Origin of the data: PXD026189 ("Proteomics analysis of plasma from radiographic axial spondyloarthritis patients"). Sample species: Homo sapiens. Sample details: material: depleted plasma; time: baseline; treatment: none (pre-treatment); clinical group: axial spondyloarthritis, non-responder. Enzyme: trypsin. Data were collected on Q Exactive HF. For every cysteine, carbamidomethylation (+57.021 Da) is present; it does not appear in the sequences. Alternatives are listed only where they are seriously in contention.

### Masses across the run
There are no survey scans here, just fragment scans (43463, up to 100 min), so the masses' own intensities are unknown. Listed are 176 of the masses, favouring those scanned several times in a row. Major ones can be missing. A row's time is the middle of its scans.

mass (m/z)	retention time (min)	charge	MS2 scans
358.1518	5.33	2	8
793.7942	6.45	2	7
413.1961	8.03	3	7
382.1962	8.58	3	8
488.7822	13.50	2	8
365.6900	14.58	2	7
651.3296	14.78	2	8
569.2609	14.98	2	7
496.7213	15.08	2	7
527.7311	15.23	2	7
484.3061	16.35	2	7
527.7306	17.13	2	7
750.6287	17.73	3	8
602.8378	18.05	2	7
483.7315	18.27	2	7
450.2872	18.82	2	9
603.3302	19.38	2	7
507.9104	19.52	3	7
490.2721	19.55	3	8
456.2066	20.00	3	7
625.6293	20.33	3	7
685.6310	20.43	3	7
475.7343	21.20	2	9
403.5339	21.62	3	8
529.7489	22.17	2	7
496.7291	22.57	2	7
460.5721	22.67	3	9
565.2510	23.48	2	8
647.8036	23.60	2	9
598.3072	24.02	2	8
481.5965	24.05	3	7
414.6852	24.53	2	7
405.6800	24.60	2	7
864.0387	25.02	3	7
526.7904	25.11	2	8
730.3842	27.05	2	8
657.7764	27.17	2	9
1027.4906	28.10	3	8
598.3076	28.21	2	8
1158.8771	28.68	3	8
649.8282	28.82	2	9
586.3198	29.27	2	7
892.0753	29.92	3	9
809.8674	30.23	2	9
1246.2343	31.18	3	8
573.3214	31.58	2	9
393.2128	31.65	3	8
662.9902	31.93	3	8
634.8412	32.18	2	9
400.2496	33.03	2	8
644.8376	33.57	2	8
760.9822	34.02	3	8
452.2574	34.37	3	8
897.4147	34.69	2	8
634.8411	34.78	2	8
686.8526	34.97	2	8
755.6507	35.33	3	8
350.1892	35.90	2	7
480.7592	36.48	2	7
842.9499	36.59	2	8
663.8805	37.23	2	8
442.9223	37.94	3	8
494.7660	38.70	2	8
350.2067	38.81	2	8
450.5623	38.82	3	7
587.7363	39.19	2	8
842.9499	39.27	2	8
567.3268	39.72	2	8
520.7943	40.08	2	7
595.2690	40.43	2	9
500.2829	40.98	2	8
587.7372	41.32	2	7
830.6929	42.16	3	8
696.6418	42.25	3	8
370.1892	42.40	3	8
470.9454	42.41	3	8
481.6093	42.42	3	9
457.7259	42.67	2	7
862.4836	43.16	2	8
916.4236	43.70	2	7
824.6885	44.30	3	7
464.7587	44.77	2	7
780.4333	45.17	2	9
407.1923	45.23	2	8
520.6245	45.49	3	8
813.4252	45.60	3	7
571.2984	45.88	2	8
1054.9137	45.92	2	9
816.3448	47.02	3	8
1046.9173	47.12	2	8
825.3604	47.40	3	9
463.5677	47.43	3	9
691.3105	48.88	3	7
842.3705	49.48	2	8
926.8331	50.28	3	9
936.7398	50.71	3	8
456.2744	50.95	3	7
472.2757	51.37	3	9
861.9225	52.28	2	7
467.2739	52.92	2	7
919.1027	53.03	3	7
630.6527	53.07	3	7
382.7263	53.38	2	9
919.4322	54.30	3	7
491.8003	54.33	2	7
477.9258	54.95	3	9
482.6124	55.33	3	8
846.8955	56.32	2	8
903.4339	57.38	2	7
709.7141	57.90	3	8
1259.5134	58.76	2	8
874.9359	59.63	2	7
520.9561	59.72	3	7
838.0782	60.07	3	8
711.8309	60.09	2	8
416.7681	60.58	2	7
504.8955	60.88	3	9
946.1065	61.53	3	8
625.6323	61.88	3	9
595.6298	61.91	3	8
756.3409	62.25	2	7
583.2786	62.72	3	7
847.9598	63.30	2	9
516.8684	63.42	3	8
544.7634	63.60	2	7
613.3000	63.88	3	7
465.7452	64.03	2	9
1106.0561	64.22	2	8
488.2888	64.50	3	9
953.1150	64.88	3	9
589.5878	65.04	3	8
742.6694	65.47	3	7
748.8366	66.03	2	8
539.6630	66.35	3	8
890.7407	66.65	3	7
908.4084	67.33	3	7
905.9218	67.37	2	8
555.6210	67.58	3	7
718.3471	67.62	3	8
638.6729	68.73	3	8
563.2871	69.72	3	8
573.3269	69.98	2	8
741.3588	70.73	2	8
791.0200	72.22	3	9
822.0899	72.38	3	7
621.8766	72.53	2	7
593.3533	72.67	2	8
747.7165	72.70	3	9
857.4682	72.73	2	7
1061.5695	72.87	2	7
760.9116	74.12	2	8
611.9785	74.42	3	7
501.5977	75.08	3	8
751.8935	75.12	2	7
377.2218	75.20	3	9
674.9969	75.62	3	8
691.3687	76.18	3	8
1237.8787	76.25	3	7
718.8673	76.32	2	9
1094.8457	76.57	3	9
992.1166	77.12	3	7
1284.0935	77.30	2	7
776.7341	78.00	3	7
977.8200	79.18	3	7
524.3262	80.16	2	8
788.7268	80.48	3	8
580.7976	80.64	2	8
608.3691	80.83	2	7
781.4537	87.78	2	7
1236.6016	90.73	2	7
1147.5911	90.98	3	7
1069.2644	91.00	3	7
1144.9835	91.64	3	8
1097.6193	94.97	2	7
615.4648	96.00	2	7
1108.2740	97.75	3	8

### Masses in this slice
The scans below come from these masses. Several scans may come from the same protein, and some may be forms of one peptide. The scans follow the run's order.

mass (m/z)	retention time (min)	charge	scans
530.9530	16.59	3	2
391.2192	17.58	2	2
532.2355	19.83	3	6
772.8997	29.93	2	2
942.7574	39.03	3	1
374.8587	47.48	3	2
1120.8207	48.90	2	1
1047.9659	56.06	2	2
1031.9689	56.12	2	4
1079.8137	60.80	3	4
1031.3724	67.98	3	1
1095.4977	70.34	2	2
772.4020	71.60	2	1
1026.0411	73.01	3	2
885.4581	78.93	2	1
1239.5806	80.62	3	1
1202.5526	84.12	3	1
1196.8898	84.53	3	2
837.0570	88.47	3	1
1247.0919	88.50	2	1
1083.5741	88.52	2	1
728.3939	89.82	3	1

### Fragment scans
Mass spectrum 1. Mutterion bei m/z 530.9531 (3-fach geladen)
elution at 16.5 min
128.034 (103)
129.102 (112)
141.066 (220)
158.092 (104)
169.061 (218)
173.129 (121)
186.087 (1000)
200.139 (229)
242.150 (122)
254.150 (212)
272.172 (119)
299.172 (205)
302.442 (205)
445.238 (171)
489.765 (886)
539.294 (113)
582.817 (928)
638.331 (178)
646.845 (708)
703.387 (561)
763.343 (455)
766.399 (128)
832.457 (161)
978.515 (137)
Assigned peaks:
272.172  y2
978.515  y9
489.765  y9++
539.294  y10++
582.817  y11++
646.845  y12++
703.387  y13++
186.087  b2
299.172  b3
638.331  y12-NH3++
169.061  b2-NH3
158.092  a2
242.150  int. LQ
Interpretation: ANLQSVPHASASRPR 90%
From: Apolipoprotein L1 (APOL1, O14791)

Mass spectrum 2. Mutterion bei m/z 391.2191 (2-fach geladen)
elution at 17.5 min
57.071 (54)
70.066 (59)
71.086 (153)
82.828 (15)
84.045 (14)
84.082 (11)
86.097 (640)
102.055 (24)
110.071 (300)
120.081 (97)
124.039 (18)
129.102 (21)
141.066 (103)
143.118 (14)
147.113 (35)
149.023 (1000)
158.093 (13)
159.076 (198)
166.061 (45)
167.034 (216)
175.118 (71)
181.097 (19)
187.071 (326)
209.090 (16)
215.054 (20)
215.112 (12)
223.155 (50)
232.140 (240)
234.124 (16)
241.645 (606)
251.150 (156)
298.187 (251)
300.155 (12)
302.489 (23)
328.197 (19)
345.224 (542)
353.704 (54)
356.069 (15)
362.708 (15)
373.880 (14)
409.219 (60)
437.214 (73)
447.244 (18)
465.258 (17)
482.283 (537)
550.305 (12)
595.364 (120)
Assigned peaks:
175.118  y1
232.140  y2
345.224  y3
482.283  y4
241.645  y4++
595.364  y5
298.187  y5++
362.708  y6++
187.071  b2
300.155  b3
437.214  b4
158.093  y1-NH3
215.112  y2-NH3
328.197  y3-NH3
465.258  y4-NH3
353.704  y6-H2O++
159.076  a2
409.219  a4
223.155  int. IH-CO
251.150  int. IH
84.045  immonium E-H2O
86.097  immonium L/I
102.055  immonium E
110.071  immonium H
Interpretation: GEIHLGR 99%
From: Complement component C9 (C9, P02748)

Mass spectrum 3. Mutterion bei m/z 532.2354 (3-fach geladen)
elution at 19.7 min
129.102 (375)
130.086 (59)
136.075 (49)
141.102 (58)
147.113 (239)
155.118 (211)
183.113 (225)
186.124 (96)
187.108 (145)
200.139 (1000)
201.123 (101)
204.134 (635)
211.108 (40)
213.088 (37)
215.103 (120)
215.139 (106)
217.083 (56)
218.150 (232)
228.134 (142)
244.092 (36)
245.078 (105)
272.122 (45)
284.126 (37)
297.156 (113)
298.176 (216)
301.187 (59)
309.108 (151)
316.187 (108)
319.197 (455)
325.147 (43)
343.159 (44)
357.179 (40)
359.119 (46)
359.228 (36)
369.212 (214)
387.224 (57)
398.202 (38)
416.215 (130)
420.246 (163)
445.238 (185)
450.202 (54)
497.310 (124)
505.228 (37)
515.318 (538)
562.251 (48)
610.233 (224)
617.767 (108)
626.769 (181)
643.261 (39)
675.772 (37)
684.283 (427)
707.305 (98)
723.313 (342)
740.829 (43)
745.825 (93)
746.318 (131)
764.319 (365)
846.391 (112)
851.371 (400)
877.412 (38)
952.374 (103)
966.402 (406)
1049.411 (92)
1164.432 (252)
Assigned peaks:
147.113  y1
204.134  y2
416.215  y4
846.391  y7
505.228  y8++
562.251  y9++
626.769  y10++
684.283  y11++
740.829  y12++
228.134  b2
343.159  b3
129.102  y1-H2O
130.086  y1-NH3
186.124  y2-H2O
187.108  y2-NH3
398.202  y4-H2O
617.767  y10-H2O++
675.772  y11-NH3++
211.108  b2-NH3
325.147  b3-H2O
200.139  a2
359.119  int. DEN
136.075  immonium Y
Interpretation: NLDENYCRNPDGK 99%
From: Plasminogen (PLG, P00747)

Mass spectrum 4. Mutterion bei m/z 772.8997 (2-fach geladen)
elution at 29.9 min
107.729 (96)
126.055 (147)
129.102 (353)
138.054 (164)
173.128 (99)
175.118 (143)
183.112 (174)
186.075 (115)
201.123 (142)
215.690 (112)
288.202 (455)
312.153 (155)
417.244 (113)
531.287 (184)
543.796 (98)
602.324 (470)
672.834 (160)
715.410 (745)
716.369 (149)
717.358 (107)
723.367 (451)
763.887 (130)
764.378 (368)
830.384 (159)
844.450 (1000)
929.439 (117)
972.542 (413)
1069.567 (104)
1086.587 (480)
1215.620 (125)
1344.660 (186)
Assigned peaks:
175.118  y1
288.202  y2
417.244  y3
531.287  y4
602.324  y5
715.410  y6
844.450  y7
972.542  y8
1086.587  y9
543.796  y9++
1215.620  y10
1344.660  y11
672.834  y11++
723.367  y12++
201.123  b2
830.384  b7
1069.567  y9-NH3
183.112  b2-H2O
312.153  b3-H2O
173.128  a2
763.887  parent-H2O++
764.378  parent-NH3++
Interpretation: VTEENKELANELR 99%
From: Thrombospondin-1 (THBS1, P07996)

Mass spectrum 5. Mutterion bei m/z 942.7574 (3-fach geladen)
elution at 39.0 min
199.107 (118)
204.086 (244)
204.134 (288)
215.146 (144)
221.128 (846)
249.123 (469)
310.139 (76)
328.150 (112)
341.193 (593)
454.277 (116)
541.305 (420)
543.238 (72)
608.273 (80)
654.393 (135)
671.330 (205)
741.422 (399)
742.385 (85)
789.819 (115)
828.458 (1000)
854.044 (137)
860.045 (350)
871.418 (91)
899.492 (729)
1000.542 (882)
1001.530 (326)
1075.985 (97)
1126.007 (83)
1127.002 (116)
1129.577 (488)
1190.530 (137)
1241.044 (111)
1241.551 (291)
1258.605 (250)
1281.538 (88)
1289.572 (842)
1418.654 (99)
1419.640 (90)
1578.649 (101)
Assigned peaks:
204.134  y2
341.193  y3
454.277  y4
541.305  y5
654.393  y6
741.422  y7
828.458  y8
899.492  y9
1000.542  y10
1129.577  y11
1418.654  y13
1126.007  y20++
1190.530  y21++
1241.044  y22++
1289.572  y23++
860.045  y23+++
249.123  b2
221.128  a2
199.107  int. TP
310.139  int. PTE-H2O
328.150  int. PTE
543.238  int. PTETN
671.330  int. PTETNK
1241.551  y22++ 13C
Interpretation: FTPTETNKAEQ(deam)CCEETASSISLHGK 50%; FTPTETN(deam)KAEQCCEETASSISLHGK 40%
Positional isomers that this scan does not fully resolve.
From: Complement component C9 (C9, P02748)

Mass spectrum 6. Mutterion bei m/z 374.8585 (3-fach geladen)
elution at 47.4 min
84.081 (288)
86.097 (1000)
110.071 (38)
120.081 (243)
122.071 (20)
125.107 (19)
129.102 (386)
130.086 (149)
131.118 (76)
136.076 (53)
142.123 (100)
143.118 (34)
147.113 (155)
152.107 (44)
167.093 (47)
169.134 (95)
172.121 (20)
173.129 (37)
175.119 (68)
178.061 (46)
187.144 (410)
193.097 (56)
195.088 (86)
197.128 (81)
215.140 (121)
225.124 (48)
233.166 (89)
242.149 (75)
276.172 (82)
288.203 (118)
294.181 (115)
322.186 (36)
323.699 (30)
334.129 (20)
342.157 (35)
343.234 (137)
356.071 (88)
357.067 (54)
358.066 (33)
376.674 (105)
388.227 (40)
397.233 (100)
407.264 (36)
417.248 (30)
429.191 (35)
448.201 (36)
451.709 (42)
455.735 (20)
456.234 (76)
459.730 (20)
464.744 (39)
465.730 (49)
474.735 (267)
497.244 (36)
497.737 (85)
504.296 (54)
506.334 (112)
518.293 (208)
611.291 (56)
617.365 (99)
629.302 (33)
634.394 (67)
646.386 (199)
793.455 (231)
Assigned peaks: no ion series assigned
Interpretation: unassigned

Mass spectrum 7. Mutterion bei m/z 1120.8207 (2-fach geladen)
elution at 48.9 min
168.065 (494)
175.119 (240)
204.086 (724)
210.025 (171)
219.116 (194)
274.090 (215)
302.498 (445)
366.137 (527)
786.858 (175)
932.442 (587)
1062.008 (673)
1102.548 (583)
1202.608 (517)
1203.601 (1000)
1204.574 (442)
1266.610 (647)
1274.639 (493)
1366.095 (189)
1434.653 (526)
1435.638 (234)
Assigned peaks: no ion series assigned
Interpretation: unknown

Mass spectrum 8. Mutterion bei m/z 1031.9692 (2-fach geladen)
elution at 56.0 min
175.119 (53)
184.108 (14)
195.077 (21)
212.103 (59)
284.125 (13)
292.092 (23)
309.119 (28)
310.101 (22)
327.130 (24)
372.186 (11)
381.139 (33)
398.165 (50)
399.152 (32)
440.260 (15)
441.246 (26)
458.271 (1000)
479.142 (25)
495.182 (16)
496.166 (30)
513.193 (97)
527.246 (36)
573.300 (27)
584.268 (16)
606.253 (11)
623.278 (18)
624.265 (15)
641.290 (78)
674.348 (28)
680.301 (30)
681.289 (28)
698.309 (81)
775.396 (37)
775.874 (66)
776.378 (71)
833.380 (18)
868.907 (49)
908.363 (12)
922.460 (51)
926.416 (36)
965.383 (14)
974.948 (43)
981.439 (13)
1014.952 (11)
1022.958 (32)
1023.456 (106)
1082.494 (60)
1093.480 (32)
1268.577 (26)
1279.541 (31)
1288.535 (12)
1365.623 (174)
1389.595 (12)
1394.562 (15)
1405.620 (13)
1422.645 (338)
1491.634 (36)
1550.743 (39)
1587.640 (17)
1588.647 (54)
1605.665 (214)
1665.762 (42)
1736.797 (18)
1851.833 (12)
Assigned peaks:
175.119  y1
458.271  y4
573.300  y5
674.348  y6
775.396  y7
922.460  y8
1082.494  y9
1268.577  y10
1365.623  y11
1422.645  y12
1550.743  y13
775.874  y13++
1665.762  y14
833.380  y14++
1736.797  y15
868.907  y15++
1851.833  y16
926.416  y16++
974.948  y17++
212.103  b2
327.130  b3
398.165  b4
513.193  b5
641.290  b6
698.309  b7
981.439  b9
1288.535  b11
1389.595  b12
1605.665  b14
440.260  y4-H2O
441.246  y4-NH3
1405.620  y12-NH3
195.077  b2-NH3
309.119  b3-H2O
310.101  b3-NH3
381.139  b4-NH3
495.182  b5-H2O
496.166  b5-NH3
623.278  b6-H2O
624.265  b6-NH3
680.301  b7-H2O
681.289  b7-NH3
1587.640  b14-H2O
1588.647  b14-NH3
184.108  a2
1022.958  parent-H2O++
1023.456  parent-NH3++
284.125  int. PDA
372.186  int. ADKG
399.152  int. PDAD
527.246  int. PDADK
584.268  int. PDADKG
776.378  y13++ 13C
Interpretation: NPDADKGPWCFTTDPSVR 99%
From: Plasminogen (PLG, P00747)

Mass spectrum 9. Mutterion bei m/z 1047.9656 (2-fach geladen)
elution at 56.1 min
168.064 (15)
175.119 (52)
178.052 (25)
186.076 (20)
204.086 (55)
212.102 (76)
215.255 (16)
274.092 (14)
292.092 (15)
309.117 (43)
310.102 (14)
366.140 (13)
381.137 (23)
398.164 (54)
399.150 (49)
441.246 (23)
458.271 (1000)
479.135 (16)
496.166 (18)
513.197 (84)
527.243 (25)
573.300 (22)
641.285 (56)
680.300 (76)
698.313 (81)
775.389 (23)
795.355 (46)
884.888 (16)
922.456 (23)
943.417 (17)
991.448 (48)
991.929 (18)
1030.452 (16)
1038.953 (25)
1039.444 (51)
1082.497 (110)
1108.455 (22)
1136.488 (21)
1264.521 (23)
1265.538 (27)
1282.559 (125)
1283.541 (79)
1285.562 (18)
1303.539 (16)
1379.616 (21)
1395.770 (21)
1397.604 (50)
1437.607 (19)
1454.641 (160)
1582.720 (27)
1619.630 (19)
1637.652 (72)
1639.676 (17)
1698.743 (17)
Against scan 8, the neutral mass is about 31.99 Da heavier. Recurring here: that scan's b6, b7, y1, y4, y5, y7, y8 and y9. Shifted by that mass, divided by the ion's charge: scan 8's b14 to 1637.652, y11 to 1397.604, y12 to 1454.641, y13 to 1582.720, y15++ to 884.888.
Assigned peaks:
175.119  y1
458.271  y4
573.300  y5
775.389  y7
922.456  y8
1082.497  y9
1397.604  y11
1454.641  y12
1582.720  y13
884.888  y15++
212.102  b2
398.164  b4
513.197  b5
641.285  b6
698.313  b7
795.355  b8
1637.652  b14
441.246  y4-NH3
1282.559  y10-H2O
1283.541  y10-NH3
1379.616  y11-H2O
1437.607  y12-NH3
309.117  b3-H2O
310.102  b3-NH3
381.137  b4-NH3
496.166  b5-NH3
680.300  b7-H2O
1619.630  b14-H2O
1038.953  parent-H2O++
1039.444  parent-NH3++
399.150  int. PDAD
527.243  int. PDADK
Interpretation: NPDADKGPW(diox)CFTTDPSVR 90%
From: Plasminogen (PLG, P00747)

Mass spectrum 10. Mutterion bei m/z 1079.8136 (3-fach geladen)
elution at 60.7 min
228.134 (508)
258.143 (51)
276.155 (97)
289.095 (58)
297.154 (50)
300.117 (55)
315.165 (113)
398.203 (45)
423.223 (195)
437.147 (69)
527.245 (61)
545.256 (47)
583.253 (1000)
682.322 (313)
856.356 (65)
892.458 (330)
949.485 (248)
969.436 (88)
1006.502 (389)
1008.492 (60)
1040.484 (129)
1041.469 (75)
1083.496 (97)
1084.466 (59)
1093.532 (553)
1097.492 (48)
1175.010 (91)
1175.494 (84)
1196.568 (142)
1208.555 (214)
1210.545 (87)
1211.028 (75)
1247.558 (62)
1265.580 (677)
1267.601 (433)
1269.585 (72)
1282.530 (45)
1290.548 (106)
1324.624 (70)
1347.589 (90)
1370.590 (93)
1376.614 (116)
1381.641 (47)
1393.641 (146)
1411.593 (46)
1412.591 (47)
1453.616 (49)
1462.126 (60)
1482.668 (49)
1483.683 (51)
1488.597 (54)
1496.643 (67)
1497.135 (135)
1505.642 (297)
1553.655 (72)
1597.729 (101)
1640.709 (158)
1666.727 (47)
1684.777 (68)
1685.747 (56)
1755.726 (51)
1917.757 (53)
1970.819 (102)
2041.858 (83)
Assigned peaks:
276.155  y2
423.223  y3
583.253  y4
682.322  y5
398.203  y6++
892.458  y7
949.485  y8
1006.502  y9
1093.532  y10
1208.555  y11
1265.580  y12
1393.641  y13
1553.655  y14
1640.709  y15
1755.726  y16
1970.819  y19
2041.858  y20
1175.010  y23++
1210.545  y24++
1290.548  y25++
1411.593  y27++
1462.126  y28++
1505.642  y29++
228.134  b2
315.165  b3
545.256  b5
1083.496  b10
1196.568  b11
1267.601  b12
1324.624  b13
1381.641  b14
1597.729  b16
258.143  y2-H2O
1247.558  y12-H2O
1376.614  y13-NH3
1453.616  y28-NH3++
1496.643  y29-H2O++
1497.135  y29-NH3++
297.154  b3-H2O
527.245  b5-H2O
1666.727  b17-H2O
289.095  int. CQ
437.147  int. CFE
Interpretation: VQSTELCAGHLAGGTDSCQGDSGGPLVCFEK 99%
From: Plasminogen (PLG, P00747)

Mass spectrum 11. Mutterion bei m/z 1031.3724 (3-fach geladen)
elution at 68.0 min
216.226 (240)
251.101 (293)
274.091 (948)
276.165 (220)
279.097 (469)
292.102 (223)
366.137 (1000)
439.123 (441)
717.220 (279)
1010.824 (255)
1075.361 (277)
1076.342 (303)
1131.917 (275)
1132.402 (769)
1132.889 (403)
Assigned peaks:
1010.824  y16++
1075.361  y17++
1131.917  y18++
279.097  b2
717.220  b5
251.101  a2
Interpretation: YDYCDILECEEECM(ox)HCSGENYDGK 40%; none of these 60%
From: Plasminogen (PLG, P00747), if the peptide is right

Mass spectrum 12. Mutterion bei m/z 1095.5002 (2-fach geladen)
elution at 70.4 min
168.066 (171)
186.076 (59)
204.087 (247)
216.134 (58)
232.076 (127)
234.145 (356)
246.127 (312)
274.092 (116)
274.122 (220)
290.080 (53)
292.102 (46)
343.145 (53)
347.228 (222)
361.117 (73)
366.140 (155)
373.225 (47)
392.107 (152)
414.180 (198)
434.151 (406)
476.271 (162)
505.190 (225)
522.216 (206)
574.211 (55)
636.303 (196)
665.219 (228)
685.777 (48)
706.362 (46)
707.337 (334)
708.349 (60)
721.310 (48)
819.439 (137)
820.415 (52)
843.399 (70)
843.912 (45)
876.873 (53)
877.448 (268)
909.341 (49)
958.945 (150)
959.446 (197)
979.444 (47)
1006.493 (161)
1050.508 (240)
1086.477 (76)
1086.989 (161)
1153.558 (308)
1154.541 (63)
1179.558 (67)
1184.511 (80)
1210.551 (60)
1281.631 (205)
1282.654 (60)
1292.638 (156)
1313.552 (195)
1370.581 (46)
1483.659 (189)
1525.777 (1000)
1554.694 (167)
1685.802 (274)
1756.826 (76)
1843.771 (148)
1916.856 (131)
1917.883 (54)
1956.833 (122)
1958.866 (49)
Assigned peaks:
234.145  y2
347.228  y3
476.271  y4
636.303  y5
707.337  y6
820.415  y7
877.448  y8
1006.493  y9
1153.558  y10
1281.631  y11
1525.777  y13
1685.802  y14
843.399  y14++
1756.826  y15
1916.856  y16
958.945  y16++
274.122  b2
434.151  b3
505.190  b4
665.219  b5
909.341  b7
1184.511  b9
1313.552  b10
1370.581  b11
685.777  b11++
1483.659  b12
1554.694  b13
1843.771  b15
1956.833  b16
216.134  y2-H2O
706.362  y12-NH3++
246.127  a2
1086.477  parent-H2O++
1086.989  parent-NH3++
232.076  int. CA
290.080  int. CE
361.117  int. ACE
373.225  int. PFK
392.107  int. CAC
959.446  y16++ 13C
Interpretation: CLCACPFKFEGIACEISK 99%
From: Complement component C9 (C9, P02748)

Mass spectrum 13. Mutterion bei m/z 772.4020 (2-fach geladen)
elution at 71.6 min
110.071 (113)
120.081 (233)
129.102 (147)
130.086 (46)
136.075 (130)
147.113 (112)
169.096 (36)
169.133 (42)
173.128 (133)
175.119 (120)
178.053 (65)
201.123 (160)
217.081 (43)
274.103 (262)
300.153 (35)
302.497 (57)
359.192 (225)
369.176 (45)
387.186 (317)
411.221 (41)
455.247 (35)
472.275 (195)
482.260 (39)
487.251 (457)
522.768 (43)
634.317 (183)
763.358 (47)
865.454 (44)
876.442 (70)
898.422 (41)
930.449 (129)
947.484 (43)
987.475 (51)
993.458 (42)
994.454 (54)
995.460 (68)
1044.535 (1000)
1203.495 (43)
Assigned peaks:
147.113  y1
487.251  y4
634.317  y5
763.358  y6
876.442  y7
947.484  y8
1044.535  y9
522.768  y9++
201.123  b2
387.186  b4
129.102  y1-H2O
130.086  y1-NH3
930.449  y8-NH3
369.176  b4-H2O
482.260  b5-H2O
173.128  a2
359.192  a4
169.096  int. PA
217.081  int. SE
274.103  int. SEG
300.153  int. EGL
411.221  int. PALE
120.081  immonium F
Interpretation: ISEGLPALEFPNEK 99%
From: Complement component C9 (C9, P02748)

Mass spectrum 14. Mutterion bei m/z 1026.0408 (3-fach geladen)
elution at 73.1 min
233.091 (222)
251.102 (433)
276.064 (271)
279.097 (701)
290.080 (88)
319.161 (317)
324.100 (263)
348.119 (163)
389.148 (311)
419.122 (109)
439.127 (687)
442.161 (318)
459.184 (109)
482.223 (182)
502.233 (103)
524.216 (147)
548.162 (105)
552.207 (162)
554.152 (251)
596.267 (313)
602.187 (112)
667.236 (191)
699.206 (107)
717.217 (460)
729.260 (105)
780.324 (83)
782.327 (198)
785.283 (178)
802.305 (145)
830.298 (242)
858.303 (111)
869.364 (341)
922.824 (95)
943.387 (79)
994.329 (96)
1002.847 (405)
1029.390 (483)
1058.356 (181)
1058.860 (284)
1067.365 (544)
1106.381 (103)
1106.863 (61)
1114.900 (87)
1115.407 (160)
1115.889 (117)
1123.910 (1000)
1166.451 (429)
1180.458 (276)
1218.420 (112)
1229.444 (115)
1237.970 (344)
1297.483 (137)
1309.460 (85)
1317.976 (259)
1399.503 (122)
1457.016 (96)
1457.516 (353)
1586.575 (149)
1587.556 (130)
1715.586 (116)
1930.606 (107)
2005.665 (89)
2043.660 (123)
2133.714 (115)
Assigned peaks:
319.161  y3
482.223  y4
596.267  y5
782.327  y7
869.364  y8
1029.390  y9
1166.451  y10
1297.483  y11
1457.516  y12
729.260  y12++
1586.575  y13
1715.586  y14
858.303  y14++
922.824  y15++
1002.847  y16++
2133.714  y17
1067.365  y17++
1123.910  y18++
1180.458  y19++
1237.970  y20++
1317.976  y21++
1399.503  y22++
1457.016  y23++
279.097  b2
442.161  b3
602.187  b4
717.217  b5
830.298  b6
943.387  b7
785.283  y13-NH3++
994.329  y16-NH3++
1058.356  y17-H2O++
1058.860  y17-NH3++
1114.900  y18-H2O++
1115.407  y18-NH3++
1229.444  y20-NH3++
1309.460  y21-NH3++
699.206  b5-H2O
251.102  a2
802.305  a6
276.064  int. CD
290.080  int. EC
324.100  int. YC
389.148  int. CDI
419.122  int. ECE
439.127  int. DYC
502.233  int. CDIL
548.162  int. ECEE
552.207  int. YCDI
554.152  int. DYCD
Interpretation: YDYCDILECEEECMHCSGENYDGK 99%
From: Plasminogen (PLG, P00747)

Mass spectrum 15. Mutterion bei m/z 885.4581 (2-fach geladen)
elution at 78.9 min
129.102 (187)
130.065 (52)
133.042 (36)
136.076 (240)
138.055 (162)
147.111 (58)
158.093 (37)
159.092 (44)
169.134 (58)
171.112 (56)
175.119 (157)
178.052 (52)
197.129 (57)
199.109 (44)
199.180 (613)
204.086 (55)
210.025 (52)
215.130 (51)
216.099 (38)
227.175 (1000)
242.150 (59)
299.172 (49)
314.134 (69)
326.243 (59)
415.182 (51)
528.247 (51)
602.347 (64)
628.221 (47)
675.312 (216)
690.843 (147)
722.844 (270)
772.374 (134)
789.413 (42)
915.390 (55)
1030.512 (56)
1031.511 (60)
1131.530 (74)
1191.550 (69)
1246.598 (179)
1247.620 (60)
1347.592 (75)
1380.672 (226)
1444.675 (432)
Assigned peaks:
147.111  y1
528.247  y4
675.312  y5
1030.512  y8
1131.530  y9
1246.598  y10
1444.675  y12
722.844  y12++
772.374  y13++
227.175  b2
326.243  b3
129.102  y1-H2O
1380.672  y12-CH4SO
690.843  y12-CH4SO++
199.180  a2
169.134  int. VP-CO
171.112  int. PT-CO
197.129  int. VP
199.109  int. PT
314.134  int. PTD
415.182  int. PTDT
1031.511  y8 13C
Interpretation: IIVPTDTQNIFFM(ox)SK 99%
From: Alpha-1-antichymotrypsin (SERPINA3, P01011)

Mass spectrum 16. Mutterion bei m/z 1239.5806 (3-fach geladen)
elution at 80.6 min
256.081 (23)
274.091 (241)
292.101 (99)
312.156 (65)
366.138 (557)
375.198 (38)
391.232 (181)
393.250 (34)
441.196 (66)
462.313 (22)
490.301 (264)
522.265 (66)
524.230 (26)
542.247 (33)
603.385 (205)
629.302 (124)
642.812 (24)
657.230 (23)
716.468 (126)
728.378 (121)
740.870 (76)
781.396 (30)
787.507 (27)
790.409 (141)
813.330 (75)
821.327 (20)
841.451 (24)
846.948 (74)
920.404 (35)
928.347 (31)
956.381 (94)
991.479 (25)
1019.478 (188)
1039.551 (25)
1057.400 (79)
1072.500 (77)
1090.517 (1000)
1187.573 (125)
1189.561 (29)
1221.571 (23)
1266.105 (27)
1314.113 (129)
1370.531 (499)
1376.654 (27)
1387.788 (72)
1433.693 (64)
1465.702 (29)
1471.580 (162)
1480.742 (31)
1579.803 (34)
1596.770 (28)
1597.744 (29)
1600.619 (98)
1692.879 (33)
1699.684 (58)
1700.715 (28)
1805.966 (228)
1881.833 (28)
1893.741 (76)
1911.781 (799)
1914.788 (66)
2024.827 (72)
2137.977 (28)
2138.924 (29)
Assigned peaks:
375.198  y4
522.265  y5
813.330  y7
928.347  y8
1057.400  y9
1370.531  y12
1471.580  y13
1600.619  y14
1699.684  y15
1911.781  y17
956.381  y17++
2024.827  y18
1314.113  y24++
821.327  b8
920.404  b9
1019.478  b10
1090.517  b11
1187.573  b12
642.812  b13++
1480.742  b15
740.870  b15++
1579.803  b16
790.409  b16++
1692.879  b17
846.948  b17++
1805.966  b18
1893.741  y17-H2O
1072.500  b11-H2O
781.396  b16-H2O++
991.479  a10
312.156  int. PDV
391.232  int. PPPV
393.250  int. PPVV
441.196  int. PDVE
490.301  int. PPPVV
603.385  int. PPPVVL
Interpretation: KCSGTEASVVAPPPVVLLPDVETPSEEDCMFGNGK 90%
From: Plasminogen (PLG, P00747)

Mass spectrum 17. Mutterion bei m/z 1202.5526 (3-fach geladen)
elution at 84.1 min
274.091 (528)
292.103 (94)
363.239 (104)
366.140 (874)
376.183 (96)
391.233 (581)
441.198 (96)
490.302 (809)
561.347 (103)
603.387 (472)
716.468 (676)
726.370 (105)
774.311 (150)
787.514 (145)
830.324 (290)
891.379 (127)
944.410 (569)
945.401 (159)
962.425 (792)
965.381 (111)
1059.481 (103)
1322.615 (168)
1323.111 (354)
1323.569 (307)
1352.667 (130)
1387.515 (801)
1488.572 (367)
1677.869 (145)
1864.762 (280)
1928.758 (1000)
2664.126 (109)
Assigned peaks:
376.183  y4
830.324  y7
1387.515  y12
1488.572  y13
1928.758  y17
1322.615  y24++
891.379  b9
962.425  b10
1059.481  b11
1352.667  b14
1677.869  b17
1864.762  y17-CH4SO
774.311  b8-H2O
944.410  b10-H2O
391.233  int. PPPV
441.198  int. PDVE
490.302  int. PPPVV
603.387  int. PPPVVL
1323.111  y24++ 13C
Interpretation: CSGTEASVVAPPPVVLLPDVETPSEEDCM(ox)FGN(deam)GK 85%; none of these 15%
From: Plasminogen (PLG, P00747)

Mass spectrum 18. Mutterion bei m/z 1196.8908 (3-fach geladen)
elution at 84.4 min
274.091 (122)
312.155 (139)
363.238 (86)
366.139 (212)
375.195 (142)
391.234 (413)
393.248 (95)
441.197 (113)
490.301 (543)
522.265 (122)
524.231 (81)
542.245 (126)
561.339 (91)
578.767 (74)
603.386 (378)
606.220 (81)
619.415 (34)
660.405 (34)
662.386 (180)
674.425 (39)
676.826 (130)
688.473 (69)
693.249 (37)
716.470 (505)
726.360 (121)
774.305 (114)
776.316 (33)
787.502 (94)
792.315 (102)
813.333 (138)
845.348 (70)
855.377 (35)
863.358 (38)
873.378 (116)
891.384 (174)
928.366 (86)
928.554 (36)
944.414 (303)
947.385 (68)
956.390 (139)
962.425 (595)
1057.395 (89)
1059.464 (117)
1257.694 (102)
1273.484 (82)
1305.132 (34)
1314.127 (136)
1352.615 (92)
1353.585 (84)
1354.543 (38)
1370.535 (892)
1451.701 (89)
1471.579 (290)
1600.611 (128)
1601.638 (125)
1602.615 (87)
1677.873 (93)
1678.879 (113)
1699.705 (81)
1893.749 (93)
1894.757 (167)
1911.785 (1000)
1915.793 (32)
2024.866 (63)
Compared with scan 16, the neutral mass is about 128.07 Da lighter. Shared peaks include that scan's y12, y13, y14, y15, y17, y17++, y18 and y24++. Shifted by that mass: scan 16's b8 to 693.249 (b7 here), b18 to 1677.873 (b17 here).
Assigned peaks:
375.195  y4
522.265  y5
813.333  y7
928.366  y8
1057.395  y9
1273.484  y11
1370.535  y12
1471.579  y13
1600.611  y14
1699.705  y15
1911.785  y17
956.390  y17++
2024.866  y18
1314.127  y24++
606.220  b6
693.249  b7
792.315  b8
891.384  b9
962.425  b10
1059.464  b11
1451.701  b15
1677.873  b17
1893.749  y17-H2O
1894.757  y17-NH3
947.385  y17-H2O++
1305.132  y24-H2O++
774.305  b8-H2O
873.378  b9-H2O
944.414  b10-H2O
312.155  int. PDV
391.234  int. PPPV
393.248  int. PPVV
441.197  int. PDVE
490.301  int. PPPVV
542.245  int. PDVET
603.386  int. PPPVVL
619.415  int. PPVVLL
1678.879  b17 13C
Interpretation: CSGTEASVVAPPPVVLLPDVETPSEEDCMFGNGK 99%
From: Plasminogen (PLG, P00747)

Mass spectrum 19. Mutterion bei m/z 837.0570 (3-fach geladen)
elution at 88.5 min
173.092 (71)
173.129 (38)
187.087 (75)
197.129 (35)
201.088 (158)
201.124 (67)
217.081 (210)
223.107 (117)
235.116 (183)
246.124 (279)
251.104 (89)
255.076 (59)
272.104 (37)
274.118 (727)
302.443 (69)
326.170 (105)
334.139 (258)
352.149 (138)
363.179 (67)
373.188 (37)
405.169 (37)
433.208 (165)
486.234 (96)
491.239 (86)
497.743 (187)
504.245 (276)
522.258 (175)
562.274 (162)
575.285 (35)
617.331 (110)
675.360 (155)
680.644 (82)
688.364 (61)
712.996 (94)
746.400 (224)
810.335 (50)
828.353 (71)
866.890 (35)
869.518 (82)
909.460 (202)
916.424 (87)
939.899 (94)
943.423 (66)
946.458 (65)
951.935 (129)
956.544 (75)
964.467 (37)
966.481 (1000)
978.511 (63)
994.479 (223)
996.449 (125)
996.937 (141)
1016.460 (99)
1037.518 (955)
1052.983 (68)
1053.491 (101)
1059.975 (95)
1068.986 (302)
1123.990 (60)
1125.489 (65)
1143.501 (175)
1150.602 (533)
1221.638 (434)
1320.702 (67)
Assigned peaks:
994.479  y9
1068.986  y19++
712.996  y19+++
274.118  b2
373.188  b3
939.899  b16++
996.449  b17++
1052.983  b18++
217.081  y2-H2O
1059.975  y19-H2O++
1053.491  b9-H2O
246.124  a2
Interpretation: SWVPHTFESELSDPVELLVAES with a potassium ion in place of a proton (+37.956 Da); the site is not settled 40%; none of these 60%
From: Alpha-1B-glycoprotein (A1BG, P04217), if the peptide is right

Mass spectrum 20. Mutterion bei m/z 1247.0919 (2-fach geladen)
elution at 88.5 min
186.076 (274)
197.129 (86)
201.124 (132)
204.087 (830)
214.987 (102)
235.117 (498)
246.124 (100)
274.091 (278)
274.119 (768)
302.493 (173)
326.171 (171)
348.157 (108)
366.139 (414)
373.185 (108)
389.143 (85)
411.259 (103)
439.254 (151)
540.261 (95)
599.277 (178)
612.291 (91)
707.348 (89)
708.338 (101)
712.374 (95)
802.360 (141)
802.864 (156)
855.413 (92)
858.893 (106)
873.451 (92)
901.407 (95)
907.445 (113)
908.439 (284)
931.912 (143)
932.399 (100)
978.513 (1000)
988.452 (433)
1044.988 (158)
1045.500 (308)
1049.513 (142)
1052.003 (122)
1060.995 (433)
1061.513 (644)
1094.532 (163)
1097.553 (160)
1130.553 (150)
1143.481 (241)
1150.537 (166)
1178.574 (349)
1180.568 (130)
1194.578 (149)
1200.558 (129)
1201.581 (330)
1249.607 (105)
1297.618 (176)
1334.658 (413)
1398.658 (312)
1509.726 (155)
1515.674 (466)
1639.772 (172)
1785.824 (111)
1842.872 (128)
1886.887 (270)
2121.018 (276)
Assigned peaks: no ion series assigned
Interpretation: unassigned

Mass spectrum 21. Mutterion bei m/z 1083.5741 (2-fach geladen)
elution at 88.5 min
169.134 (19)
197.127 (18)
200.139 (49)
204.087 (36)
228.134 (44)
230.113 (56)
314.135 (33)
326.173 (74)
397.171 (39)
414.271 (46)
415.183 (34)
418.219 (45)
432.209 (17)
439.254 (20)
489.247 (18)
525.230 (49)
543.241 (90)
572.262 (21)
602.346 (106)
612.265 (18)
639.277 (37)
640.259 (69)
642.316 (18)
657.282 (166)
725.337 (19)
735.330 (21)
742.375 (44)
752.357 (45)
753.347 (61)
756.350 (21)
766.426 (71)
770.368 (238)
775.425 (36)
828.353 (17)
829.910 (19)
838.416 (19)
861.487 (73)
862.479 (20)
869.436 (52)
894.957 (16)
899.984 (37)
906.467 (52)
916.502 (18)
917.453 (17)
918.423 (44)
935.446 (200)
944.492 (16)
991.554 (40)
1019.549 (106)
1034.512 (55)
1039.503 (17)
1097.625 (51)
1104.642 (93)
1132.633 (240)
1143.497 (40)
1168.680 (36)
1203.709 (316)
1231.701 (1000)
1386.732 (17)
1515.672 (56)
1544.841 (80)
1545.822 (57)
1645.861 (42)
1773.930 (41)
Assigned peaks:
935.446  y8
1034.512  y9
418.219  b3
775.425  b6
906.467  b7
1019.549  b8
1132.633  b9
1231.701  b10
1544.841  b13
1645.861  b14
1773.930  b15
944.492  b16++
918.423  y8-NH3
991.554  a8
1104.642  a9
1203.709  a10
169.134  int. VP-CO
197.127  int. VP
200.139  int. NI-CO
228.134  int. NI
230.113  int. TQ
314.135  int. PTD
415.183  int. PTDT
543.241  int. PTDTQ
657.282  int. PTDTQN
Interpretation: FNRPFLMIIVPTDTQNIF 99%
From: Alpha-1-antichymotrypsin (SERPINA3, P01011)

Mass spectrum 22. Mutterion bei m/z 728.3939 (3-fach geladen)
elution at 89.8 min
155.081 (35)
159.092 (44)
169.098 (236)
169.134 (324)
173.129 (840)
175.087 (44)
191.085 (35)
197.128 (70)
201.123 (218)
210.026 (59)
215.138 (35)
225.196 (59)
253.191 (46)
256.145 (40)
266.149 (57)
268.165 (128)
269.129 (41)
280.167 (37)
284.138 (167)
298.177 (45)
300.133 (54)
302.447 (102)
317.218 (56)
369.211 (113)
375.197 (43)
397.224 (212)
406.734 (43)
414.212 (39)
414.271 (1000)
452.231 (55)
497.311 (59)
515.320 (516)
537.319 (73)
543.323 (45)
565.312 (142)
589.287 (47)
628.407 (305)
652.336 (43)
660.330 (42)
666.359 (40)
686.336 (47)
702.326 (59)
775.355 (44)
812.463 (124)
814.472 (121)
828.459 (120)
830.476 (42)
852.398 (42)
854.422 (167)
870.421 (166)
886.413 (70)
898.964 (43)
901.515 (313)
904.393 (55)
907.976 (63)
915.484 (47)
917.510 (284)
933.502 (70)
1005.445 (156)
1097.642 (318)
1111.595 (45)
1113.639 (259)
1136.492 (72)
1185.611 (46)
Assigned peaks:
317.218  y3
414.271  y4
515.320  y5
628.407  y6
830.476  y7
917.510  y8
1113.639  y10
666.359  y12++
907.976  y16++
201.123  b2
298.177  b3
369.211  b4
497.311  y5-H2O
812.463  y7-H2O
406.734  y7-H2O++
898.964  y16-H2O++
280.167  b3-H2O
173.129  a2
155.081  int. PG
169.098  int. PA
169.134  int. PV-CO
197.128  int. PV
215.138  int. IT
256.145  int. PW-CO
266.149  int. PAP
268.165  int. APV
284.138  int. PW
397.224  int. PWL
452.231  int. PAPW
565.312  int. PAPWL
702.326  int. PWLSM(ox)A
159.092  immonium W
Interpretation: SLPAPWLSM(ox)APVSW(ox)ITPGLK 65%; none of these 35%
From: Alpha-1B-glycoprotein (A1BG, P04217), if the peptide is right

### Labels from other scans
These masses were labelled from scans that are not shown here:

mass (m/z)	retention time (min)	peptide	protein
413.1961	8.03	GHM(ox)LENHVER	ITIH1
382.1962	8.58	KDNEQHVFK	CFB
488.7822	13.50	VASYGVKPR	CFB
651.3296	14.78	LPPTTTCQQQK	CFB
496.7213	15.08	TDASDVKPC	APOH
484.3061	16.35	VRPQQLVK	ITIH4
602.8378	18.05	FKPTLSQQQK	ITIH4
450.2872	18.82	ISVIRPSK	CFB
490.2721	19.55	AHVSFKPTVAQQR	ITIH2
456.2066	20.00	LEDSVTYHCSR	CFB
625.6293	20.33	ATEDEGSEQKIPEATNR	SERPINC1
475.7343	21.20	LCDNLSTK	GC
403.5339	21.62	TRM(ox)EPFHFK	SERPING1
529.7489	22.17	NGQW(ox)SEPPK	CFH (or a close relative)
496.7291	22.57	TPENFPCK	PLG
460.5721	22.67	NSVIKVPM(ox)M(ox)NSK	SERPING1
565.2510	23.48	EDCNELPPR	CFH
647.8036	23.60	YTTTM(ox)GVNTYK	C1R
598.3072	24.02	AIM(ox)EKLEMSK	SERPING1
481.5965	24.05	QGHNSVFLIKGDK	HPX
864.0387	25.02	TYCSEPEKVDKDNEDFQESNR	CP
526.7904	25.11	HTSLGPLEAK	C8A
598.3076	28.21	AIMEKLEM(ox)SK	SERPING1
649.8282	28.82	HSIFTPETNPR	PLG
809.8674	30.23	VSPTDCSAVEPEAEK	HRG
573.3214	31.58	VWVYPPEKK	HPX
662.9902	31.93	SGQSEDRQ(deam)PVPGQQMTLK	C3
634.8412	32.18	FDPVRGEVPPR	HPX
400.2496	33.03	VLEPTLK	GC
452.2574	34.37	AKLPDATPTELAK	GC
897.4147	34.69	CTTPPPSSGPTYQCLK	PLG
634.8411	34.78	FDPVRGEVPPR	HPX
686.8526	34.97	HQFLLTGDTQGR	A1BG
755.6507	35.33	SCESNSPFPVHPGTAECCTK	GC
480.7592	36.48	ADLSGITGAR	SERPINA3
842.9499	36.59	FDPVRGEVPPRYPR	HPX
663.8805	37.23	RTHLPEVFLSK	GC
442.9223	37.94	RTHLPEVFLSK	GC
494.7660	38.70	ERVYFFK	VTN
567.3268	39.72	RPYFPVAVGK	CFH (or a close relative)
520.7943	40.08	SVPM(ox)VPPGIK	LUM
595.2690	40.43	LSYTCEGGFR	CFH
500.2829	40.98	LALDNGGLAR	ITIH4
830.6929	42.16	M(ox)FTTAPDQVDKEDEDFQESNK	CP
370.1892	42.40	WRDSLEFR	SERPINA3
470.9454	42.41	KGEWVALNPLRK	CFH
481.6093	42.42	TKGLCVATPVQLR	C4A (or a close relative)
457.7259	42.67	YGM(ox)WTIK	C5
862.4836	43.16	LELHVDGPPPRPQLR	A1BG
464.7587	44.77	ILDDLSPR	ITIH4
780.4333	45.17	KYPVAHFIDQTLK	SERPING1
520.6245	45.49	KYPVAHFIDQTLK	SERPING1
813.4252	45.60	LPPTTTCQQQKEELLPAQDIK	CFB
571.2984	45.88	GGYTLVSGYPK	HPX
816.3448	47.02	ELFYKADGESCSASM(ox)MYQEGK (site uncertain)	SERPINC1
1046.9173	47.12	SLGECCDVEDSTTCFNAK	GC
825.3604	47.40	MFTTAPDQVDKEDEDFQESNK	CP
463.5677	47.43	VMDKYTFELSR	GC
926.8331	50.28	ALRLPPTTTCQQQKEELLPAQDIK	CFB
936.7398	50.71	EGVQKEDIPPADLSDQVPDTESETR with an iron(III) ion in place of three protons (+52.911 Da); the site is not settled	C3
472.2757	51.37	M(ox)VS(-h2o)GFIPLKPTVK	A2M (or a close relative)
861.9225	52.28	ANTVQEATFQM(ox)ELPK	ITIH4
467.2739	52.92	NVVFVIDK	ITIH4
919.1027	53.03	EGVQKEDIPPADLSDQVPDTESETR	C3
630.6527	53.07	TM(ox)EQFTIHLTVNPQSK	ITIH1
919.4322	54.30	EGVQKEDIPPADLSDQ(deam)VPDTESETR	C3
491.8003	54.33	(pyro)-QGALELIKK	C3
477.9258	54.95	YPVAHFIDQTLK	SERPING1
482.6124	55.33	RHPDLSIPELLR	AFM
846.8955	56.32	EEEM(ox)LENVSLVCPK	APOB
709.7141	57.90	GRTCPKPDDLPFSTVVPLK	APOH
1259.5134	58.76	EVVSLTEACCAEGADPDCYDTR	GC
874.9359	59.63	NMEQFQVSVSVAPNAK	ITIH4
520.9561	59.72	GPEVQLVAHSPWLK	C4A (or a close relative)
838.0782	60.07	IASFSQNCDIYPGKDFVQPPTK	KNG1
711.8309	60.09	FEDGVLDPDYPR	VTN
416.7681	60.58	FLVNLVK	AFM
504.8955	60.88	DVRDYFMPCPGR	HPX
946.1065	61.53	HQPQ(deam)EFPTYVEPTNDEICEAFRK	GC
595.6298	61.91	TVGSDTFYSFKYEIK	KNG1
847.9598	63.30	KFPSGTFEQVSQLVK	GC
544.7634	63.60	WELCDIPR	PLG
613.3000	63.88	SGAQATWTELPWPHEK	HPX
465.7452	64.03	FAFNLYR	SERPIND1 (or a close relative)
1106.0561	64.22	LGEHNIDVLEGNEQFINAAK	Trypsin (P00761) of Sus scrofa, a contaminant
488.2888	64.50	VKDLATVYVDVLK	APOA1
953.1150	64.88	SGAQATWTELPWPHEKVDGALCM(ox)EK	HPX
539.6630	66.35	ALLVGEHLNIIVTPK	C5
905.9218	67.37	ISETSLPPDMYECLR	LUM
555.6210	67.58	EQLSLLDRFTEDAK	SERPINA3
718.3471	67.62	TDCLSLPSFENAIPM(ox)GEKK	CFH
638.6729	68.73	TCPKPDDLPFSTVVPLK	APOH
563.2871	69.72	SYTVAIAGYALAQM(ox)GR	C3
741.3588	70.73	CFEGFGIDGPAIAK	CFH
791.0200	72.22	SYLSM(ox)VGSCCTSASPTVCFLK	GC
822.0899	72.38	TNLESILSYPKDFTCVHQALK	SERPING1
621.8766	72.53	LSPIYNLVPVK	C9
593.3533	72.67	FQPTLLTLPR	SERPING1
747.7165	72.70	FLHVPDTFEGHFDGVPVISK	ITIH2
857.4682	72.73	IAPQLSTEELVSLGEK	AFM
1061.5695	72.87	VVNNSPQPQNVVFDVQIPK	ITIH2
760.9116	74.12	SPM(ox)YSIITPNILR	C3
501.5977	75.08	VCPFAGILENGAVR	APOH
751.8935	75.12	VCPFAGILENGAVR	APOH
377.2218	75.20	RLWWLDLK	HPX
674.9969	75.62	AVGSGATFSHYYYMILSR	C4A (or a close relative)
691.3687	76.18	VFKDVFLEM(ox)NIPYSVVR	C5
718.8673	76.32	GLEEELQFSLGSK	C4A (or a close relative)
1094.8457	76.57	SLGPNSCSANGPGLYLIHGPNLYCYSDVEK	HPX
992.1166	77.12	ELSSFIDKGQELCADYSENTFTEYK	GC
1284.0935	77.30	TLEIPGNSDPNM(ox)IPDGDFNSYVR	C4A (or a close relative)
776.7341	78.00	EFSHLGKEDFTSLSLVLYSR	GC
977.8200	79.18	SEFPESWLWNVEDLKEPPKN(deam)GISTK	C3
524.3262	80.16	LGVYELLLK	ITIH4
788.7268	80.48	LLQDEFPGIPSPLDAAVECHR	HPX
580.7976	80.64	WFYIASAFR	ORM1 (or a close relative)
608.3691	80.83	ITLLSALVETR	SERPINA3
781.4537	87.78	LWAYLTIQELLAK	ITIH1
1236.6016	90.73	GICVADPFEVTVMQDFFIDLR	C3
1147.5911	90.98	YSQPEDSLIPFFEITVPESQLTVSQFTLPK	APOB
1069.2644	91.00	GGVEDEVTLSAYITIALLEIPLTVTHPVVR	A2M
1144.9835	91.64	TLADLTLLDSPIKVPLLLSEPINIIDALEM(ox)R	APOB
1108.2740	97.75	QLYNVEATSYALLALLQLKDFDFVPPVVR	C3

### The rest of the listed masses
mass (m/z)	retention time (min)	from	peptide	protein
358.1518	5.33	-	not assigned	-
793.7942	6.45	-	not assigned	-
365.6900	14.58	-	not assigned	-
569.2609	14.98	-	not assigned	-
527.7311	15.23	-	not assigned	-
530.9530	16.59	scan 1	ANLQSVPHASASRPR	APOL1
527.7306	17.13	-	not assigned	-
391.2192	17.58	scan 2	GEIHLGR	C9
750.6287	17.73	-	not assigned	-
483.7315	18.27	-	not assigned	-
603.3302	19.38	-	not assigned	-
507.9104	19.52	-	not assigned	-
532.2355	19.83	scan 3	NLDENYCRNPDGK	PLG
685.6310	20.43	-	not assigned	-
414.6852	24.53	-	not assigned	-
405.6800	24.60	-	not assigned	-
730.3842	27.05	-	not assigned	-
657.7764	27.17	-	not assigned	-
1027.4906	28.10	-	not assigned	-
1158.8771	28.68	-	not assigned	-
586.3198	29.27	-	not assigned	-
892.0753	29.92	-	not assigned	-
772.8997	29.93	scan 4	VTEENKELANELR	THBS1
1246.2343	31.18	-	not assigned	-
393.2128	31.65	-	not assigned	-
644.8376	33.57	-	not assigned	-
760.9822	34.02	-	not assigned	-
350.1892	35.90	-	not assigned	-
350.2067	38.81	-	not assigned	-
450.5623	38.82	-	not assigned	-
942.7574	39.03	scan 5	FTPTETNKAEQ(deam)CCEETASSISLHGK (site uncertain)	C9
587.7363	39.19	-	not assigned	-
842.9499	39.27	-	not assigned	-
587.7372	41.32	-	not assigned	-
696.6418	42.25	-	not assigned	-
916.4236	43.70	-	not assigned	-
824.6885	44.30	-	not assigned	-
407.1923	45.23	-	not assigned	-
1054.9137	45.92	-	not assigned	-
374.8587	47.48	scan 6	not assigned	-
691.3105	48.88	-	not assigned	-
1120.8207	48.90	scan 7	not assigned	-
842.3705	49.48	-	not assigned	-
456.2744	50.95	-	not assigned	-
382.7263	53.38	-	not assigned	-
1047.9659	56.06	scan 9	NPDADKGPW(diox)CFTTDPSVR	PLG
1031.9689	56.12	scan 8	NPDADKGPWCFTTDPSVR	PLG
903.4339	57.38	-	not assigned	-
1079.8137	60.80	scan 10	VQSTELCAGHLAGGTDSCQGDSGGPLVCFEK	PLG
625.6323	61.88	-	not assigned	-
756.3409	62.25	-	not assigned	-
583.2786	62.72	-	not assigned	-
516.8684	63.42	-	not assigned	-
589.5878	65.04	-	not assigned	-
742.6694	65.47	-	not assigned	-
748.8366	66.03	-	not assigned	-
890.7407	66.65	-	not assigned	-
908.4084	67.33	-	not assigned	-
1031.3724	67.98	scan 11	YDYCDILECEEECM(ox)HCSGENYDGK (only a guess)	PLG, if the peptide is right
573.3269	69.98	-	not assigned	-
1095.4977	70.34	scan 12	CLCACPFKFEGIACEISK	C9
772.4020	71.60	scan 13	ISEGLPALEFPNEK	C9
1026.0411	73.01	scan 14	YDYCDILECEEECMHCSGENYDGK	PLG
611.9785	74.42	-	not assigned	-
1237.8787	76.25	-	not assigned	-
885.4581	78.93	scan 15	IIVPTDTQNIFFM(ox)SK	SERPINA3
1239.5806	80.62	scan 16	KCSGTEASVVAPPPVVLLPDVETPSEEDCMFGNGK	PLG
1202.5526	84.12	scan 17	CSGTEASVVAPPPVVLLPDVETPSEEDCM(ox)FGN(deam)GK	PLG
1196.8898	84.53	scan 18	CSGTEASVVAPPPVVLLPDVETPSEEDCMFGNGK	PLG
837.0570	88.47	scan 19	SWVPHTFESELSDPVELLVAES + a potassium ion in place of a proton (+37.956 Da) (site open) (only a guess)	A1BG, if the peptide is right
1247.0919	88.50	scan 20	not assigned	-
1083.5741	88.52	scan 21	FNRPFLMIIVPTDTQNIF	SERPINA3
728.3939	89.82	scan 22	SLPAPWLSM(ox)APVSW(ox)ITPGLK (uncertain)	A1BG, if the peptide is right
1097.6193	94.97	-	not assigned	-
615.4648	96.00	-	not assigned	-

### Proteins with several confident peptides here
- Scans 2, 5, 12 and 13: 4 peptides of Complement component C9 (C9, P02748). These scans cover residues 243-267, 299-305, 526-543 and 546-559 of its 559 residues.
- Scans 3, 8, 9, 10, 14, 16, 17 and 18: 6 peptides of Plasminogen (PLG, P00747). These scans cover residues 173-196, 318-330, 428-445, 453-487 and 739-769 of its 810 residues. Scan 11 may belong here too.
- Scans 15 and 21: 2 peptides of Alpha-1-antichymotrypsin (SERPINA3, P01011). These scans cover residues 395-416 of its 423 residues.